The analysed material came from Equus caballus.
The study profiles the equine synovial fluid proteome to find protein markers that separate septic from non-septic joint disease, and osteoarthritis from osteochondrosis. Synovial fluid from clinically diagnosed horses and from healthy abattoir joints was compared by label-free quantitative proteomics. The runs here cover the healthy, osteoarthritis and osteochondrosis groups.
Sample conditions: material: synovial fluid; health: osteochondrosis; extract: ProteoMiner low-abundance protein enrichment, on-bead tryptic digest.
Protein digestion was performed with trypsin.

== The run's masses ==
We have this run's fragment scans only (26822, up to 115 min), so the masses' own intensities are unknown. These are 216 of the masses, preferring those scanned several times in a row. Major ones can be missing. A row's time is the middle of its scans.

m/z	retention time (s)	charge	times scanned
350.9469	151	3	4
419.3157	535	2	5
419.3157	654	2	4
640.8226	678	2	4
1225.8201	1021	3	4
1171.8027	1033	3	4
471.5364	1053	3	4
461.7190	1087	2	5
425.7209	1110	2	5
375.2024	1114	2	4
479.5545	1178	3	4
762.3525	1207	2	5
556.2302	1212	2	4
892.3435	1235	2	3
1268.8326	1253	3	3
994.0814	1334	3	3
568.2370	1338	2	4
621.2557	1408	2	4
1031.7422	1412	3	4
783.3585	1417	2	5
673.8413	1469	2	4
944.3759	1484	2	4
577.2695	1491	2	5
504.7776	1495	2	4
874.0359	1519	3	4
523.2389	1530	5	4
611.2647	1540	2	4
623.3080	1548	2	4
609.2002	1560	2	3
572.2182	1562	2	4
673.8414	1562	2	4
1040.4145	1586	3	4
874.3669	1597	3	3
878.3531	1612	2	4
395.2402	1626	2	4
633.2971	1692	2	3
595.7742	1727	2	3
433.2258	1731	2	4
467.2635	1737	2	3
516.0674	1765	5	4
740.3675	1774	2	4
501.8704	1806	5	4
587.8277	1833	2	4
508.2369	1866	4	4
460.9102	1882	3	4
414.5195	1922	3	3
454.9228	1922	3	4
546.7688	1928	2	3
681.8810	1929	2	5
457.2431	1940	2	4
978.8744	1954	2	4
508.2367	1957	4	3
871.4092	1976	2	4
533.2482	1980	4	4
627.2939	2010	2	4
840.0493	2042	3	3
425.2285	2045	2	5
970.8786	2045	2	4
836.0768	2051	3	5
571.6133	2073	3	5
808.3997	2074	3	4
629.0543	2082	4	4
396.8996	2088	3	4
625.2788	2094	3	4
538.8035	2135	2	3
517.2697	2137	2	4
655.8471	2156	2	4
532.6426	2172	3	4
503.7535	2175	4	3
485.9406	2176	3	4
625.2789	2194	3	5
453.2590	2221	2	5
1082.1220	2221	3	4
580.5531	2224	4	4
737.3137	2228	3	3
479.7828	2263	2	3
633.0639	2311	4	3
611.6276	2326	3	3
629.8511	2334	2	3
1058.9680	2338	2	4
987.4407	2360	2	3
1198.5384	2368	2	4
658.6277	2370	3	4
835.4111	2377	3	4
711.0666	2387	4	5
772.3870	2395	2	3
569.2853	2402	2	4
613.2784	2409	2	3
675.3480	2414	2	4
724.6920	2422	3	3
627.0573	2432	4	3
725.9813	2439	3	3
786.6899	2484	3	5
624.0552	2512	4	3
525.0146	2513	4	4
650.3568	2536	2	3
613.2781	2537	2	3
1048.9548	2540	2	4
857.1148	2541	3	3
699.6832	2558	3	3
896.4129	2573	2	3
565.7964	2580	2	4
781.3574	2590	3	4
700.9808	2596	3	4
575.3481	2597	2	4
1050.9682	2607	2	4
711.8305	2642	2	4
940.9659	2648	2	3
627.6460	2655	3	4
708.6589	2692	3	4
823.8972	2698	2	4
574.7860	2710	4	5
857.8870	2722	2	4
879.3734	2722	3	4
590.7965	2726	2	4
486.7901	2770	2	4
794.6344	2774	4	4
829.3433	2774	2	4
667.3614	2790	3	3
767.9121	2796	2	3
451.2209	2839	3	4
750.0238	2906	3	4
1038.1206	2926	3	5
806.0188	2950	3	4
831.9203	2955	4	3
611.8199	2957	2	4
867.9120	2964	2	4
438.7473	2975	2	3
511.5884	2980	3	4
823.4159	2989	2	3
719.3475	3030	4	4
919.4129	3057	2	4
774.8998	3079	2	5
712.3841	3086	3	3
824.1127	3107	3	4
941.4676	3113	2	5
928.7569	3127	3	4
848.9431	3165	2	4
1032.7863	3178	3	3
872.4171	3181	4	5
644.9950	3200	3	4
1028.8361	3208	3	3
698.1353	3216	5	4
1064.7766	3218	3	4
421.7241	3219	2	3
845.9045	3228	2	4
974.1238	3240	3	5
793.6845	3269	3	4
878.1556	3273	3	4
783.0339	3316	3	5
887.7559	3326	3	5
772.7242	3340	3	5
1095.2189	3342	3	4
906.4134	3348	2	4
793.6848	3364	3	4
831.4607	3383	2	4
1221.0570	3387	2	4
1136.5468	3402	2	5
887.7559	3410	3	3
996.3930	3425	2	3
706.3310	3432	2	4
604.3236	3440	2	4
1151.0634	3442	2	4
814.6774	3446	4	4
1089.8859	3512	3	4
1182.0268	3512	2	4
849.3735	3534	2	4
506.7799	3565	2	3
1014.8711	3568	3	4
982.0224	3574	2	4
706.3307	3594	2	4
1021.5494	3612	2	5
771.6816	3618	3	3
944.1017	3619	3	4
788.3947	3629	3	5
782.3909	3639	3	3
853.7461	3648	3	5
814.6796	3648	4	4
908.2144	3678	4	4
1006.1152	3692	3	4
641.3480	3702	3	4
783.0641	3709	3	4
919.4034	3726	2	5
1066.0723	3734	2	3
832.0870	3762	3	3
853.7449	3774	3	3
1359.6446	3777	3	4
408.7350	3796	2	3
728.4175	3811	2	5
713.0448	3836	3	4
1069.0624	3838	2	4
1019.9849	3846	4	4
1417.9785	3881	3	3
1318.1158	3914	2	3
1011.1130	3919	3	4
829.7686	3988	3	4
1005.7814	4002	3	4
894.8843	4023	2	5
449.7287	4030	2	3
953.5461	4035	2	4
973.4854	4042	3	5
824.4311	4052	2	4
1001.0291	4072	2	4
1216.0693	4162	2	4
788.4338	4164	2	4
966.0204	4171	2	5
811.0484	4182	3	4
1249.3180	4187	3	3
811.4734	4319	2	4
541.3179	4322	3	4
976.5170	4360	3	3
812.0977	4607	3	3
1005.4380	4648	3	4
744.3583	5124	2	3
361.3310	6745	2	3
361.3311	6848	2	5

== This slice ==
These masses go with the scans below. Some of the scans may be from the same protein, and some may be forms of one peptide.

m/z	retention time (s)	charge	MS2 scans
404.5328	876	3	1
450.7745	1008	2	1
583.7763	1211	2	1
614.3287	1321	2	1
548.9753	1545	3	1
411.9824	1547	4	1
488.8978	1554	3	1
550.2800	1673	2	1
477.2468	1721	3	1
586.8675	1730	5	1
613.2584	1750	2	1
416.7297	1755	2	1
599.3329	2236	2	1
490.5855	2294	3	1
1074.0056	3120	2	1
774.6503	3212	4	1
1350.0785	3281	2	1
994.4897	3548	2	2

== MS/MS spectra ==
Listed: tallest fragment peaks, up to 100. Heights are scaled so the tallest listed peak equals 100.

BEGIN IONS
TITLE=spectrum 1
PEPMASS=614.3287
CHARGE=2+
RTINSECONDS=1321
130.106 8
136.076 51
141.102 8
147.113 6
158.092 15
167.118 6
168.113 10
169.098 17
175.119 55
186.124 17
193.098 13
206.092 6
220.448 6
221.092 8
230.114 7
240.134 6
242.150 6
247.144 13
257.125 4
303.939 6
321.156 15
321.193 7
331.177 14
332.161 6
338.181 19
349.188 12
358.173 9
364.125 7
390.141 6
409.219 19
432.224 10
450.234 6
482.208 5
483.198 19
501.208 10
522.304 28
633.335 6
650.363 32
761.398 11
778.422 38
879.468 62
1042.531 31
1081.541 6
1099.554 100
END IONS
Candidate: KGYTQQLAYR
Chance of being right: 99%
Source protein: Complement C3 (C3, A0A9L0RG95)
Identified fragments: 175.119 -> y1 | 338.181 -> y2 | 409.219 -> y3 | 522.304 -> y4 | 650.363 -> y5 | 778.422 -> y6 | 879.468 -> y7 | 1042.531 -> y8 | 1099.554 -> y9 | 186.124 -> b2 | 349.188 -> b3 | 450.234 -> b4 | 158.092 -> y1-NH3 | 321.156 -> y2-NH3 | 633.335 -> y5-NH3 | 761.398 -> y6-NH3 | 1081.541 -> y9-H2O | 168.113 -> b2-H2O | 169.098 -> b2-NH3 | 331.177 -> b3-H2O | 332.161 -> b3-NH3 | 432.224 -> b4-H2O | 321.193 -> a3 | 193.098 -> int. GY-CO | 221.092 -> int. GY | 230.114 -> int. TQ | 242.150 -> int. QL | 257.125 -> int. QQ | 358.173 -> int. TQQ | 136.076 -> immonium Y

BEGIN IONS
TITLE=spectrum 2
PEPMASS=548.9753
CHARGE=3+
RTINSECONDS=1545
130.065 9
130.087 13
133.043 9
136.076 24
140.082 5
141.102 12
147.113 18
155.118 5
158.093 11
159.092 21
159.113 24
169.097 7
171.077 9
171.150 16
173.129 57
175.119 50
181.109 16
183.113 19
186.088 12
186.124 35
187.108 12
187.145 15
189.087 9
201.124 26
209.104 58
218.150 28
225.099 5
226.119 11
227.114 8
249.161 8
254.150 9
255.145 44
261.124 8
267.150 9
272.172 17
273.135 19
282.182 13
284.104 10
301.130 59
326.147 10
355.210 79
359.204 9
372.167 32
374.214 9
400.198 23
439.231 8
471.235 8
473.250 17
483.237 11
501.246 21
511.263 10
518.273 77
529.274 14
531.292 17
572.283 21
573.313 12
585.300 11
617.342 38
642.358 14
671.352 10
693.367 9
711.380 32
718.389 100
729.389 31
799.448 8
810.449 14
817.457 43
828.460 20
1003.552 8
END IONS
Candidate: GKGQGTLSVVTVYHAK
Chance of being right: 99%
Source protein: Complement C3 (C3, A0A9L0RG95)
Identified fragments: 147.113 -> y1 | 218.150 -> y2 | 355.210 -> y3 | 518.273 -> y4 | 617.342 -> y5 | 718.389 -> y6 | 817.457 -> y7 | 1003.552 -> y9 | 186.124 -> b2 | 529.274 -> b6 | 642.358 -> b7 | 729.389 -> b8 | 828.460 -> b9 | 130.087 -> y1-NH3 | 201.124 -> y2-NH3 | 501.246 -> y4-NH3 | 799.448 -> y7-H2O | 169.097 -> b2-NH3 | 226.119 -> b3-NH3 | 511.263 -> b6-H2O | 711.380 -> b8-H2O | 810.449 -> b9-H2O | 158.093 -> int. GQ-CO | 159.113 -> int. SV-CO | 181.109 -> int. HA-CO | 186.088 -> int. GQ | 187.108 -> int. SV | 209.104 -> int. HA | 273.135 -> int. YH-CO | 301.130 -> int. YH | 372.167 -> int. YHA | 400.198 -> int. VYH | 471.235 -> int. VYHA | 136.076 -> immonium Y

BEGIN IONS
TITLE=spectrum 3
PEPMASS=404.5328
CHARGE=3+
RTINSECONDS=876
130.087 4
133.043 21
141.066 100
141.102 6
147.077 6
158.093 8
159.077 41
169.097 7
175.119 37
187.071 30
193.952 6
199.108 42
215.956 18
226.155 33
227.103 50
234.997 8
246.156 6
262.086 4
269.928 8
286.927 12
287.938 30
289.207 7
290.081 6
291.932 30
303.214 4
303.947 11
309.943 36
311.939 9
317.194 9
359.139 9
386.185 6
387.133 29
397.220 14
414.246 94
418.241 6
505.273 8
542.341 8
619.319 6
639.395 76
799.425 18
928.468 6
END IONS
Candidate: ADPEC[Carbamidomethyl]PKPAAR
Chance of being right: 99%
Source protein: Complement C3 (C3, A0A9L0RG95)
Identified fragments: 175.119 -> y1 | 246.156 -> y2 | 317.194 -> y3 | 414.246 -> y4 | 542.341 -> y5 | 639.395 -> y6 | 799.425 -> y7 | 928.468 -> y8 | 187.071 -> b2 | 158.093 -> y1-NH3 | 397.220 -> y4-NH3 | 159.077 -> a2 | 141.102 -> int. PA-CO | 169.097 -> int. PA | 199.108 -> int. PE-CO | 226.155 -> int. PK | 227.103 -> int. PE | 262.086 -> int. EC[Carbamidomethyl]-CO | 290.081 -> int. EC[Carbamidomethyl] | 386.185 -> int. C[Carbamidomethyl]PK | 387.133 -> int. PEC[Carbamidomethyl] | 133.043 -> immonium C(cam)

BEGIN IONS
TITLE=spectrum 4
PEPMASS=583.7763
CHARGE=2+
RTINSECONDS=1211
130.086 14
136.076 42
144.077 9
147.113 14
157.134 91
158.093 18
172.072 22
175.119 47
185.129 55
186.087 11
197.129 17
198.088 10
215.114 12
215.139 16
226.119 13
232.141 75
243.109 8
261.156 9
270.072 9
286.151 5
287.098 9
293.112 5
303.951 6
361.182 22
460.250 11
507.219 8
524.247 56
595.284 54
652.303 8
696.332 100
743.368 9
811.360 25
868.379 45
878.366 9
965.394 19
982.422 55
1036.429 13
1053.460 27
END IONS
Candidate: LANGDTAYEGR
Chance of being right: 99%
Source protein: Galectin-3-binding protein (LGALS3BP, A0A3Q2I8H8)
Identified fragments: 175.119 -> y1 | 232.141 -> y2 | 361.182 -> y3 | 524.247 -> y4 | 595.284 -> y5 | 696.332 -> y6 | 811.360 -> y7 | 868.379 -> y8 | 982.422 -> y9 | 1053.460 -> y10 | 185.129 -> b2 | 158.093 -> y1-NH3 | 215.114 -> y2-NH3 | 507.219 -> y4-NH3 | 965.394 -> y9-NH3 | 1036.429 -> y10-NH3 | 157.134 -> a2 | 144.077 -> int. NG-CO | 172.072 -> int. NG | 186.087 -> int. AN | 243.109 -> int. ANG | 287.098 -> int. NGD | 293.112 -> int. YE | 136.076 -> immonium Y

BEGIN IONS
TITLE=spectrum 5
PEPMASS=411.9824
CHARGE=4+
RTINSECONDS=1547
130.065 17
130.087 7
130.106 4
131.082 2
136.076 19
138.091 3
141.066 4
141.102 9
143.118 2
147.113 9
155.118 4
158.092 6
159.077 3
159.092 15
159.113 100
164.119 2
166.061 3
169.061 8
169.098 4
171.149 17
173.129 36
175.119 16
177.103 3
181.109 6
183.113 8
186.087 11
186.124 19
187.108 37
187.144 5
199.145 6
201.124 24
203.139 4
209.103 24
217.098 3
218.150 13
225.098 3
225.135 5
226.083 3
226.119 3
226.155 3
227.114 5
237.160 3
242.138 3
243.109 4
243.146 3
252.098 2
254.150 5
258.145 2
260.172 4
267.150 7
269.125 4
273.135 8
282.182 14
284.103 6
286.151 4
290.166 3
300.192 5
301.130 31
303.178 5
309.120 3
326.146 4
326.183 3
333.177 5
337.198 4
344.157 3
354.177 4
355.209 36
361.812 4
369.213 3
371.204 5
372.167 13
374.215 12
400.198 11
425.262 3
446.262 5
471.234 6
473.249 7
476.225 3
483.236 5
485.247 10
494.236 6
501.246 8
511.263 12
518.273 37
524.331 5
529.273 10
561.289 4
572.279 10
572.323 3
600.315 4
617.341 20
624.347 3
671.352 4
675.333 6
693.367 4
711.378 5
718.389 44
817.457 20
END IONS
The same neutral mass as scan 2, in a different charge state and at about the same time. The peaks in common include scan 2's b6, y1, y2, y3, y4, y5, y6 and y7.
Candidate: GKGQGTLSVVTVYHAK
Chance of being right: 99%
Source protein: Complement C3 (C3, A0A9L0RG95)
Identified fragments: 147.113 -> y1 | 218.150 -> y2 | 355.209 -> y3 | 518.273 -> y4 | 617.341 -> y5 | 718.389 -> y6 | 817.457 -> y7 | 186.124 -> b2 | 243.146 -> b3 | 371.204 -> b4 | 529.273 -> b6 | 130.087 -> y1-NH3 | 201.124 -> y2-NH3 | 337.198 -> y3-H2O | 501.246 -> y4-NH3 | 600.315 -> y5-NH3 | 169.098 -> b2-NH3 | 225.135 -> b3-H2O | 226.119 -> b3-NH3 | 354.177 -> b4-NH3 | 177.103 -> b4-H2O^2 | 511.263 -> b6-H2O | 624.347 -> b7-H2O | 711.378 -> b8-H2O | 243.109 -> int. GQG | 282.182 -> int. LSV-H2O | 300.192 -> int. LSV | 344.157 -> int. GQGT | 372.167 -> int. YHA | 400.198 -> int. VYH | 471.234 -> int. VYHA | 136.076 -> immonium Y

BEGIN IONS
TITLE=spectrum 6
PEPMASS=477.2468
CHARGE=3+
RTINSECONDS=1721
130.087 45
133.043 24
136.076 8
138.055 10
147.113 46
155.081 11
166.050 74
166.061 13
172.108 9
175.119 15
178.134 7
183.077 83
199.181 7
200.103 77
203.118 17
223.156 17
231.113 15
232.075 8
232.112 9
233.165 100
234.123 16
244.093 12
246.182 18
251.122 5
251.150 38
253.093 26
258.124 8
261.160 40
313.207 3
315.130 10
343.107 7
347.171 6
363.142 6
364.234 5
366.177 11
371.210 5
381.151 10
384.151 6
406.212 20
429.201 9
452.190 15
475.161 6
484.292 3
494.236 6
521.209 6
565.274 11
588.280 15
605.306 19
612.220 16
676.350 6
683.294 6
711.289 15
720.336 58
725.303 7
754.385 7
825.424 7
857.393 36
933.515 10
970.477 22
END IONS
Candidate: AQFILHDQAC[Carbamidomethyl]VK
Chance of being right: 99%
Source protein: a variant or close relative of Complement C3 (C3, A0A9L0RG95)
Identified fragments: 147.113 -> y1 | 246.182 -> y2 | 406.212 -> y3 | 605.306 -> y5 | 720.336 -> y6 | 857.393 -> y7 | 429.201 -> y7^2 | 970.477 -> y8 | 200.103 -> b2 | 347.171 -> b3 | 825.424 -> b7 | 130.087 -> y1-NH3 | 588.280 -> y5-NH3 | 183.077 -> b2-NH3 | 172.108 -> a2 | 223.156 -> int. LH-CO | 232.075 -> int. AC[Carbamidomethyl] | 233.165 -> int. FI-CO | 244.093 -> int. DQ | 251.150 -> int. LH | 253.093 -> int. HD | 261.160 -> int. FI | 315.130 -> int. DQA | 364.234 -> int. ILH | 366.177 -> int. LHD | 381.151 -> int. HDQ | 452.190 -> int. HDQA | 475.161 -> int. DQAC[Carbamidomethyl] | 494.236 -> int. LHDQ | 133.043 -> immonium C(cam)

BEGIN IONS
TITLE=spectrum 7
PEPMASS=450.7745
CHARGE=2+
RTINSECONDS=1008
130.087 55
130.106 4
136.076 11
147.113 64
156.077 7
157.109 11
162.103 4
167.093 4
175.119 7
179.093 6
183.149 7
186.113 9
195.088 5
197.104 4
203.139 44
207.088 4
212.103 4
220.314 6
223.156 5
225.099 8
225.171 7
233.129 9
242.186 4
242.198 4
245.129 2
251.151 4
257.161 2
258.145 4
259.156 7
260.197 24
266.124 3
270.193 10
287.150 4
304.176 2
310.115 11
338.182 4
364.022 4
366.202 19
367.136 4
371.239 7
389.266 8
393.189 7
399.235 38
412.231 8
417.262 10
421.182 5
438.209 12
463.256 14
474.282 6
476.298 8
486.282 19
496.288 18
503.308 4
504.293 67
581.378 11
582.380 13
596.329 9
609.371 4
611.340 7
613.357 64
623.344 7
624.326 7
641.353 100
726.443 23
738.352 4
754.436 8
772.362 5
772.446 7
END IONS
Candidate: RFISHIK
Chance of being right: 98%
Source protein: Complement C3 (C3, A0A9L0RG95)
Identified fragments: 147.113 -> y1 | 260.197 -> y2 | 304.176 -> b2 | 417.262 -> b3 | 504.293 -> b4 | 641.353 -> b5 | 754.436 -> b6 | 130.087 -> y1-NH3 | 242.186 -> y2-H2O | 287.150 -> b2-NH3 | 486.282 -> b4-H2O | 623.344 -> b5-H2O | 624.326 -> b5-NH3 | 389.266 -> a3 | 476.298 -> a4 | 613.357 -> a5 | 726.443 -> a6 | 197.104 -> int. SH-CO | 207.088 -> int. SH-H2O | 223.156 -> int. HI-CO | 225.099 -> int. SH | 251.151 -> int. HI | 338.182 -> int. ISH
Likely co-fragmented peptide: RIEPIPDNHQK (3+, m/z 449.58): 270.193 -> b2 | 399.235 -> b3 | 412.231 -> y3 | 496.288 -> b4 | 609.371 -> b5 | 738.352 -> y6

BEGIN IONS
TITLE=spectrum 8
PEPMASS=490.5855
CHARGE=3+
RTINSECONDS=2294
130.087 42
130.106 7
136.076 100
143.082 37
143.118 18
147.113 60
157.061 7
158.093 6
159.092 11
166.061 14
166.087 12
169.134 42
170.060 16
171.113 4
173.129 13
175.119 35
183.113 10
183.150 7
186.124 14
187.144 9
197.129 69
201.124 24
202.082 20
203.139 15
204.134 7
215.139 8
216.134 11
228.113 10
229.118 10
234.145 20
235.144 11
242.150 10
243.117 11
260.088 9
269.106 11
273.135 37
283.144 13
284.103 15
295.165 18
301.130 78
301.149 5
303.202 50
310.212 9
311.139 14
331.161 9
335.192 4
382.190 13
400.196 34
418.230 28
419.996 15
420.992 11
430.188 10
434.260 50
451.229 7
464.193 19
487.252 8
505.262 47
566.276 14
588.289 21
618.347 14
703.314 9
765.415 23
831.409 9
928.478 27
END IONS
Candidate: AAVYHYFISDGVK
Chance of being right: 99%
Source protein: Complement C3 (C3, A0A9L0RG95)
Identified fragments: 147.113 -> y1 | 303.202 -> y3 | 418.230 -> y4 | 505.262 -> y5 | 618.347 -> y6 | 765.415 -> y7 | 928.478 -> y8 | 143.082 -> b2 | 242.150 -> b3 | 130.087 -> y1-NH3 | 487.252 -> y5-H2O | 260.088 -> int. SDG | 400.196 -> int. VYH | 464.193 -> int. YHY | 136.076 -> immonium Y

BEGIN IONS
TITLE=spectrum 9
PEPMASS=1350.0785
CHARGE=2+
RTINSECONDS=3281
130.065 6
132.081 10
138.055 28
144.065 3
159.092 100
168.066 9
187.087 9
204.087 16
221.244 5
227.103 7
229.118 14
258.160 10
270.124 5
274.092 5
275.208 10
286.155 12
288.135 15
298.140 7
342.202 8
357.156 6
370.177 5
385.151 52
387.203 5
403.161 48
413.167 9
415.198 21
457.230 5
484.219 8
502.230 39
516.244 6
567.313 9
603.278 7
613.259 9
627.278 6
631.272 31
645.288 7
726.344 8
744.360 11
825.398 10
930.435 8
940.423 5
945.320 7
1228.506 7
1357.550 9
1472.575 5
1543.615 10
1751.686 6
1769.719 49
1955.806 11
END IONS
Candidate: DTWVELWPEADEC[Carbamidomethyl]QDEEYEKK
Chance of being right: 99%
Source protein: Complement C3 (C3, A0A9L0RG95)
Identified fragments: 275.208 -> y2 | 567.313 -> y4 | 825.398 -> y6 | 940.423 -> y7 | 1228.506 -> y9 | 1357.550 -> y10 | 1472.575 -> y11 | 1543.615 -> y12 | 1769.719 -> y14 | 1955.806 -> y15 | 403.161 -> b3 | 502.230 -> b4 | 631.272 -> b5 | 744.360 -> b6 | 930.435 -> b7 | 1751.686 -> y14-H2O | 385.151 -> b3-H2O | 484.219 -> b4-H2O | 613.259 -> b5-H2O | 726.344 -> b6-H2O | 603.278 -> a5 | 227.103 -> int. PE | 229.118 -> int. VE | 258.160 -> int. WV-CO | 270.124 -> int. TW-H2O | 286.155 -> int. WV | 288.135 -> int. TW | 298.140 -> int. PEA | 342.202 -> int. VEL | 387.203 -> int. TWV | 413.167 -> int. PEAD | 415.198 -> int. WVE | 516.244 -> int. TWVE | 159.092 -> immonium W

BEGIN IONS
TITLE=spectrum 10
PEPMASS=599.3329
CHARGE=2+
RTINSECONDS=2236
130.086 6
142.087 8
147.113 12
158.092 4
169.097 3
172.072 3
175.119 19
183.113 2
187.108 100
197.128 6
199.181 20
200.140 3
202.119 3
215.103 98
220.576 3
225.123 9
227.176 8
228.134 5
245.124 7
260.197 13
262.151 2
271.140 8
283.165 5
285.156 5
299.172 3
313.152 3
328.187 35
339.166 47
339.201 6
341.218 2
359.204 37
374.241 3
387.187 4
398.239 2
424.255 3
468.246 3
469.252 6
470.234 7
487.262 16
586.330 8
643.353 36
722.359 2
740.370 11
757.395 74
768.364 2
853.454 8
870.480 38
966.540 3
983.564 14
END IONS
Candidate: DVLLNGVQPSR
Chance of being right: 99%
Source protein: Complement C3 (C3, A0A9L0RG95)
Identified fragments: 175.119 -> y1 | 262.151 -> y2 | 359.204 -> y3 | 487.262 -> y4 | 586.330 -> y5 | 643.353 -> y6 | 757.395 -> y7 | 870.480 -> y8 | 983.564 -> y9 | 215.103 -> b2 | 328.187 -> b3 | 158.092 -> y1-NH3 | 245.124 -> y2-NH3 | 469.252 -> y4-H2O | 470.234 -> y4-NH3 | 285.156 -> y5-NH3^2 | 740.370 -> y7-NH3 | 853.454 -> y8-NH3 | 966.540 -> y9-NH3 | 187.108 -> a2 | 172.072 -> int. NG | 199.181 -> int. LL-CO | 200.140 -> int. LN-CO | 227.176 -> int. LL | 228.134 -> int. LN | 271.140 -> int. NGV | 313.152 -> int. QPS | 341.218 -> int. LLN | 398.239 -> int. LLNG

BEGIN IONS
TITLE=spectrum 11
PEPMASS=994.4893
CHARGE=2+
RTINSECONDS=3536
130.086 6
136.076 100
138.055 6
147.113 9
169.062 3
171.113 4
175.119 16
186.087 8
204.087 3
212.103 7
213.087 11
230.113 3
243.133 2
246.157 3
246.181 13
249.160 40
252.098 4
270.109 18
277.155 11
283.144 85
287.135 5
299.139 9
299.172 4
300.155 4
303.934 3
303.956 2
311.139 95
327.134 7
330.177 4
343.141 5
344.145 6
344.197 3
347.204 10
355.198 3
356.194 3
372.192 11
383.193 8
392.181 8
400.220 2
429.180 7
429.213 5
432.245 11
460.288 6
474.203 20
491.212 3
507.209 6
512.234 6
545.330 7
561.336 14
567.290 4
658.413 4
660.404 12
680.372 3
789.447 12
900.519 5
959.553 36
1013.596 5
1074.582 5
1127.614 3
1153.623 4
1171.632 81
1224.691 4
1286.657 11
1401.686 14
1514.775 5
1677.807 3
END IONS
Candidate: FYYIDDPN[Deamidated]GLEVTITAR
Chance of being right: 99%
Source protein: Complement C3 (C3, A0A9L0RG95)
Identified fragments: 175.119 -> y1 | 246.157 -> y2 | 347.204 -> y3 | 460.288 -> y4 | 561.336 -> y5 | 660.404 -> y6 | 789.447 -> y7 | 959.553 -> y9 | 1074.582 -> y10 | 1171.632 -> y11 | 1286.657 -> y12 | 1401.686 -> y13 | 1514.775 -> y14 | 311.139 -> b2 | 474.203 -> b3 | 330.177 -> y3-NH3 | 1153.623 -> y11-H2O | 283.144 -> a2 | 171.113 -> int. GL | 213.087 -> int. DP | 243.133 -> int. LE | 249.160 -> int. YI-CO | 270.109 -> int. PN[Deamidated]G | 277.155 -> int. YI | 299.139 -> int. YY-CO | 300.155 -> int. GLE | 327.134 -> int. YY | 344.145 -> int. IDD | 383.193 -> int. PN[Deamidated]GL | 392.181 -> int. YID | 507.209 -> int. YIDD | 512.234 -> int. PN[Deamidated]GLE | 136.076 -> immonium Y

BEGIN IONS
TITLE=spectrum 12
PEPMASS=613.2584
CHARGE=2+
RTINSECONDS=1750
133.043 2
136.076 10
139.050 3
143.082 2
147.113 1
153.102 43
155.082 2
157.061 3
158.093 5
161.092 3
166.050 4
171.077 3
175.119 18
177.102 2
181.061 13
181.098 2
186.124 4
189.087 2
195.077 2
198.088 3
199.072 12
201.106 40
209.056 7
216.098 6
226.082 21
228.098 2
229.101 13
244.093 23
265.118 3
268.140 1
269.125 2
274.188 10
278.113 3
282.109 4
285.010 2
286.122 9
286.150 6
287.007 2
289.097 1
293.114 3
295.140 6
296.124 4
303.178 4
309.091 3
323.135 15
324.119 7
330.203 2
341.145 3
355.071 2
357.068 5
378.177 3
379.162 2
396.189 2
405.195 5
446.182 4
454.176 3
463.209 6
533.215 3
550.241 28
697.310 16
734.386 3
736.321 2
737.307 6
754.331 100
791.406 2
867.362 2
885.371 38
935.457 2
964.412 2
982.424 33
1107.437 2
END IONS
Candidate: ENPMGFSC[Carbamidomethyl]QR
Chance of being right: 99%
Source protein: Complement C3 (C3, A0A9L0RG95)
Identified fragments: 175.119 -> y1 | 303.178 -> y2 | 463.209 -> y3 | 550.241 -> y4 | 697.310 -> y5 | 754.331 -> y6 | 885.371 -> y7 | 982.424 -> y8 | 244.093 -> b2 | 341.145 -> b3 | 158.093 -> y1-NH3 | 286.150 -> y2-NH3 | 446.182 -> y3-NH3 | 533.215 -> y4-NH3 | 736.321 -> y6-H2O | 737.307 -> y6-NH3 | 867.362 -> y7-H2O | 964.412 -> y8-H2O | 226.082 -> b2-H2O | 323.135 -> b3-H2O | 324.119 -> b3-NH3 | 454.176 -> b4-H2O | 216.098 -> a2 | 201.106 -> int. PM-CO | 229.101 -> int. PM | 286.122 -> int. PMG | 289.097 -> int. C[Carbamidomethyl]Q | 133.043 -> immonium C(cam)

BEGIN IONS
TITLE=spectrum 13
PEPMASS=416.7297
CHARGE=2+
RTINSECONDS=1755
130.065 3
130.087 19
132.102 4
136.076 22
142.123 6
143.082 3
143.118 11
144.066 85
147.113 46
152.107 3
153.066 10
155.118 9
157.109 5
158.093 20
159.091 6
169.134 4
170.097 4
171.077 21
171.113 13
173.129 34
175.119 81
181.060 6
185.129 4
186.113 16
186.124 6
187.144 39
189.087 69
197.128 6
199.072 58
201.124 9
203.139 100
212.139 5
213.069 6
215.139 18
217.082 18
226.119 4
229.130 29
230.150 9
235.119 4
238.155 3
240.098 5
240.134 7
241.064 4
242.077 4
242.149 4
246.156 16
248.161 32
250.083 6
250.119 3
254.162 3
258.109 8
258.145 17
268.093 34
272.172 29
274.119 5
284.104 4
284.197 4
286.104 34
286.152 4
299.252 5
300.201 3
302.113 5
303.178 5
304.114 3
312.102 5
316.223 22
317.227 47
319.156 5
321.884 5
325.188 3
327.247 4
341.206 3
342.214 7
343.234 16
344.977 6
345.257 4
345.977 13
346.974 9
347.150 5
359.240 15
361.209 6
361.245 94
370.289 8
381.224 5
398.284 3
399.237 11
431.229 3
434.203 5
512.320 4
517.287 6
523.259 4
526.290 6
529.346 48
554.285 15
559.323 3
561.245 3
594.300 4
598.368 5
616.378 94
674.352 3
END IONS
Candidate: DTSLGLAR
Chance of being right: 95%
Source protein: a variant or close relative of Complement C3 (C3, A0A9L0RG95)
Identified fragments: 175.119 -> y1 | 246.156 -> y2 | 359.240 -> y3 | 529.346 -> y5 | 616.378 -> y6 | 217.082 -> b2 | 304.114 -> b3 | 157.109 -> y1-H2O | 158.093 -> y1-NH3 | 229.130 -> y2-NH3 | 342.214 -> y3-NH3 | 399.237 -> y4-NH3 | 512.320 -> y5-NH3 | 598.368 -> y6-H2O | 199.072 -> b2-H2O | 286.104 -> b3-H2O | 189.087 -> a2 | 240.134 -> int. SLG-H2O | 242.149 -> int. GLA | 258.145 -> int. SLG | 284.197 -> int. LGL

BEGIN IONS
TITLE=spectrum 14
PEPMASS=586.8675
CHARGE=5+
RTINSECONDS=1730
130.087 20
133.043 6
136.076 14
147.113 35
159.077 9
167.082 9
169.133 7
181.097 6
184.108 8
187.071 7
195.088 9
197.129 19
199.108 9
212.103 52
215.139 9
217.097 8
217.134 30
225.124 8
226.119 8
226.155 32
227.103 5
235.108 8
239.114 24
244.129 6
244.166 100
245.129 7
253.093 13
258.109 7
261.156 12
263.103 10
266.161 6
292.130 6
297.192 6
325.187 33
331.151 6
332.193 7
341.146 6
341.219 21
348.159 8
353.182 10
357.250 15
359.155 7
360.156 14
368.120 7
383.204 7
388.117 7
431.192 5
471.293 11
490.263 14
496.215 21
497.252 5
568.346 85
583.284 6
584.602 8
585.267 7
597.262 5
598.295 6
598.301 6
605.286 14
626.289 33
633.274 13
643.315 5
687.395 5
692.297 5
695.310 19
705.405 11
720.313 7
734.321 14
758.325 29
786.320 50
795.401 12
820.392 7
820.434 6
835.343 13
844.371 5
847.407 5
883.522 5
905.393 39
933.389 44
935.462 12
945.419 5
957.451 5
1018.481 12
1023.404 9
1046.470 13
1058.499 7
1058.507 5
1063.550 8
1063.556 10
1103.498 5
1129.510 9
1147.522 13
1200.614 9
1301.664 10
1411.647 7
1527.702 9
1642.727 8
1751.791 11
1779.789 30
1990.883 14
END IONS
Candidate: unidentified

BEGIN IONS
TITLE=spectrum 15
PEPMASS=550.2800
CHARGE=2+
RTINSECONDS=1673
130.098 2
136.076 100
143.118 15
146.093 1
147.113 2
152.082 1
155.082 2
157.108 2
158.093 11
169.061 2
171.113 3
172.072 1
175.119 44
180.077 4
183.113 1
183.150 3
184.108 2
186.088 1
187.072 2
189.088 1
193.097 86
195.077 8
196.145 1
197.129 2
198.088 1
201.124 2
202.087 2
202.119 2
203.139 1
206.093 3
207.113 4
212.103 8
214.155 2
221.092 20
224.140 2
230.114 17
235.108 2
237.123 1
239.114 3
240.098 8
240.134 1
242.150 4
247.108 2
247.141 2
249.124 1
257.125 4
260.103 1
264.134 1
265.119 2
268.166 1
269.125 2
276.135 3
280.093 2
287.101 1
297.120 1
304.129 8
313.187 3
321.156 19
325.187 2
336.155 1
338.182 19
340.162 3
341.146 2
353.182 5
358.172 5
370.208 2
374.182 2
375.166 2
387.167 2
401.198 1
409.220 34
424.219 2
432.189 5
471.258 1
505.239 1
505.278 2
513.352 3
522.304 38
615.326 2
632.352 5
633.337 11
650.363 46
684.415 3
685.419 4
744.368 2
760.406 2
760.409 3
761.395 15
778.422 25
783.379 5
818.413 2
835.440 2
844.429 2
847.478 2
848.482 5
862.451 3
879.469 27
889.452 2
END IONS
Compared with scan 1, the neutral mass is about 128.10 Da lighter. The peaks in common include scan 1's y1, y2, y3, y4, y5, y6 and y7. Shifted by that mass: scan 1's b3 to 221.092 (b2 here).
Candidate: GYTQQLAYR
Chance of being right: 99%
Source protein: Complement C3 (C3, A0A9L0RG95)
Identified fragments: 175.119 -> y1 | 338.182 -> y2 | 409.220 -> y3 | 522.304 -> y4 | 650.363 -> y5 | 778.422 -> y6 | 879.469 -> y7 | 221.092 -> b2 | 157.108 -> y1-H2O | 158.093 -> y1-NH3 | 321.156 -> y2-NH3 | 505.278 -> y4-NH3 | 633.337 -> y5-NH3 | 761.395 -> y6-NH3 | 862.451 -> y7-NH3 | 304.129 -> b3-H2O | 432.189 -> b4-H2O | 744.368 -> b7-H2O | 193.097 -> a2 | 202.119 -> int. TQ-CO | 207.113 -> int. AY-CO | 212.103 -> int. TQ-H2O | 214.155 -> int. QL-CO | 230.114 -> int. TQ | 235.108 -> int. AY | 237.123 -> int. YT-CO | 242.150 -> int. QL | 247.108 -> int. YT-H2O | 257.125 -> int. QQ | 265.119 -> int. YT | 313.187 -> int. QLA | 340.162 -> int. TQQ-H2O | 358.172 -> int. TQQ | 370.208 -> int. QQL | 471.258 -> int. TQQL | 136.076 -> immonium Y

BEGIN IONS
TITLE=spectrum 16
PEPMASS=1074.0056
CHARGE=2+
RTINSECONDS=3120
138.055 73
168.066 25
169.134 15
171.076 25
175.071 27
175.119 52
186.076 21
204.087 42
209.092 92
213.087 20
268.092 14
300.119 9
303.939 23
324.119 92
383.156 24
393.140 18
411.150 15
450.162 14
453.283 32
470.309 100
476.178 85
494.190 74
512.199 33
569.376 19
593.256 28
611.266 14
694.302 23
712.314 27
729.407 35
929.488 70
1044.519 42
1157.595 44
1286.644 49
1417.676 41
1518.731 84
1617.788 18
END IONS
Candidate: EPDSTVTMELDAEC[Carbamidomethyl]VPVVR
Chance of being right: 99%
Source protein: Galectin-3-binding protein (LGALS3BP, A0A3Q2I8H8)
Identified fragments: 175.119 -> y1 | 470.309 -> y4 | 569.376 -> y5 | 729.407 -> y6 | 929.488 -> y8 | 1044.519 -> y9 | 1157.595 -> y10 | 1286.644 -> y11 | 1417.676 -> y12 | 1518.731 -> y13 | 1617.788 -> y14 | 453.283 -> y4-NH3 | 209.092 -> b2-H2O | 324.119 -> b3-H2O | 411.150 -> b4-H2O | 512.199 -> b5-H2O | 611.266 -> b6-H2O | 712.314 -> b7-H2O | 213.087 -> int. PD | 300.119 -> int. PDS

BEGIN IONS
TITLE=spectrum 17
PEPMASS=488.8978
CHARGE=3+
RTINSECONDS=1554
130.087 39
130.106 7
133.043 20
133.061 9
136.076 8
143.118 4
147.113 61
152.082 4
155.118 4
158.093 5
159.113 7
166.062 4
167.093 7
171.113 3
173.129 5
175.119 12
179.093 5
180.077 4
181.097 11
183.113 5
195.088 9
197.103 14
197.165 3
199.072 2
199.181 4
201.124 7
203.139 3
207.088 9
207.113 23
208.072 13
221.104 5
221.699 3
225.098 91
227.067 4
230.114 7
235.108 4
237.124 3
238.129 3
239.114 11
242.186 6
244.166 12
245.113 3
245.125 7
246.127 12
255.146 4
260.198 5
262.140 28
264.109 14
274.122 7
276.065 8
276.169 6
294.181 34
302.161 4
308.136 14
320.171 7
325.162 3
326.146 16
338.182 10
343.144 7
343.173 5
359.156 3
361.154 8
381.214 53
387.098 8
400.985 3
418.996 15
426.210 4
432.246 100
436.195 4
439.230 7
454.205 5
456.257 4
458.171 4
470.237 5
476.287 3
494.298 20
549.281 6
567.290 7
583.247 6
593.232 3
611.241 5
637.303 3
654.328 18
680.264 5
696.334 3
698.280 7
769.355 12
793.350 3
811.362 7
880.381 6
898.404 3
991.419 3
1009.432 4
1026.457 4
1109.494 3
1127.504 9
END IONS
Candidate: ISHTQEDC[Carbamidomethyl]LSFK
Chance of being right: 99%
Source protein: a variant or close relative of Complement C3 (C3, A0A9L0RG95)
Identified fragments: 147.113 -> y1 | 294.181 -> y2 | 381.214 -> y3 | 494.298 -> y4 | 654.328 -> y5 | 769.355 -> y6 | 898.404 -> y7 | 1026.457 -> y8 | 1127.504 -> y9 | 201.124 -> b2 | 338.182 -> b3 | 439.230 -> b4 | 567.290 -> b5 | 696.334 -> b6 | 811.362 -> b7 | 130.087 -> y1-NH3 | 276.169 -> y2-H2O | 476.287 -> y4-H2O | 637.303 -> y5-NH3 | 880.381 -> y7-H2O | 1009.432 -> y8-NH3 | 1109.494 -> y9-H2O | 183.113 -> b2-H2O | 320.171 -> b3-H2O | 549.281 -> b5-H2O | 793.350 -> b7-H2O | 173.129 -> a2 | 308.136 -> int. SHT-H2O | 326.146 -> int. SHT | 343.144 -> int. C[Carbamidomethyl]LS-H2O | 359.156 -> int. TQE | 361.154 -> int. C[Carbamidomethyl]LS | 454.205 -> int. SHTQ | 133.043 -> immonium C(cam)

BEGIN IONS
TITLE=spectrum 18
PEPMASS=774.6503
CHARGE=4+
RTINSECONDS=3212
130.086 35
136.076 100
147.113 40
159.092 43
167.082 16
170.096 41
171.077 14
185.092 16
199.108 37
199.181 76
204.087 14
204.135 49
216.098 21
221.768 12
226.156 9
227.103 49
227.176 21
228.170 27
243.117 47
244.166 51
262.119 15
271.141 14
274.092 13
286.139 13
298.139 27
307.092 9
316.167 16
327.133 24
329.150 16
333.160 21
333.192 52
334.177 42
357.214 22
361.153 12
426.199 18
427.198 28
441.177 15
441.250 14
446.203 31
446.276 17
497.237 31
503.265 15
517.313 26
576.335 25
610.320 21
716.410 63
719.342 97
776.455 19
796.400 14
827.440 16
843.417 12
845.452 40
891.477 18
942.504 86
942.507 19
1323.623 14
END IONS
Candidate: VKEEEDLSLC[Carbamidomethyl]AHTLILSTNPEAQALWK
Chance of being right: 90%
Source protein: Galectin-3-binding protein (LGALS3BP, A0A3Q2I8H8)
Identified fragments: 147.113 -> y1 | 333.192 -> y2 | 446.276 -> y3 | 517.313 -> y4 | 716.410 -> y6 | 845.452 -> y7 | 942.504 -> y8 | 228.170 -> b2 | 357.214 -> b3 | 843.417 -> b7 | 130.086 -> y1-NH3 | 316.167 -> y2-NH3 | 827.440 -> y7-H2O | 271.141 -> int. AQA | 298.139 -> int. PEA | 361.153 -> int. SLC[Carbamidomethyl] | 426.199 -> int. PEAQ | 497.237 -> int. PEAQA | 610.320 -> int. PEAQAL | 159.092 -> immonium W

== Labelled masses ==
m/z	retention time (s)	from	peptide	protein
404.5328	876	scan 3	ADPEC[Carbamidomethyl]PKPAAR	Complement C3 (A0A9L0RG95)
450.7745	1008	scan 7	RFISHIK	Complement C3 (A0A9L0RG95)
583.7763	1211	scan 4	LANGDTAYEGR	LGALS3BP
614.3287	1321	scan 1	KGYTQQLAYR	Complement C3 (A0A9L0RG95)
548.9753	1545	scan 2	GKGQGTLSVVTVYHAK	Complement C3 (A0A9L0RG95)
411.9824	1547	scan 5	GKGQGTLSVVTVYHAK	Complement C3 (A0A9L0RG95)
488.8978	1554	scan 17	ISHTQEDC[Carbamidomethyl]LSFK	a variant or close relative of Complement C3 (A0A9L0RG95)
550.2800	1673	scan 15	GYTQQLAYR	Complement C3 (A0A9L0RG95)
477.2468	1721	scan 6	AQFILHDQAC[Carbamidomethyl]VK	a variant or close relative of Complement C3 (A0A9L0RG95)
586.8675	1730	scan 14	no label	-
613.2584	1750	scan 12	ENPMGFSC[Carbamidomethyl]QR	Complement C3 (A0A9L0RG95)
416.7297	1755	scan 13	DTSLGLAR	a variant or close relative of Complement C3 (A0A9L0RG95)
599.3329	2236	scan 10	DVLLNGVQPSR	Complement C3 (A0A9L0RG95)
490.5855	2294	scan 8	AAVYHYFISDGVK	Complement C3 (A0A9L0RG95)
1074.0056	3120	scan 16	EPDSTVTMELDAEC[Carbamidomethyl]VPVVR	LGALS3BP
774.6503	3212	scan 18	VKEEEDLSLC[Carbamidomethyl]AHTLILSTNPEAQALWK	LGALS3BP
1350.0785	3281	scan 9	DTWVELWPEADEC[Carbamidomethyl]QDEEYEKK	Complement C3 (A0A9L0RG95)
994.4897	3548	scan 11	FYYIDDPN[Deamidated]GLEVTITAR	Complement C3 (A0A9L0RG95)

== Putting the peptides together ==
- Scans 1, 2, 3, 5, 6, 7, 8, 9, 10, 11, 12, 13, 15 and 17: 13 peptides of Complement C3 (C3, A0A9L0RG95) or of its close relatives.
- Scans 4, 16 and 18: 3 peptides of Galectin-3-binding protein (LGALS3BP, A0A3Q2I8H8). These scans cover residues 26-36 and 161-206 of its 567 residues.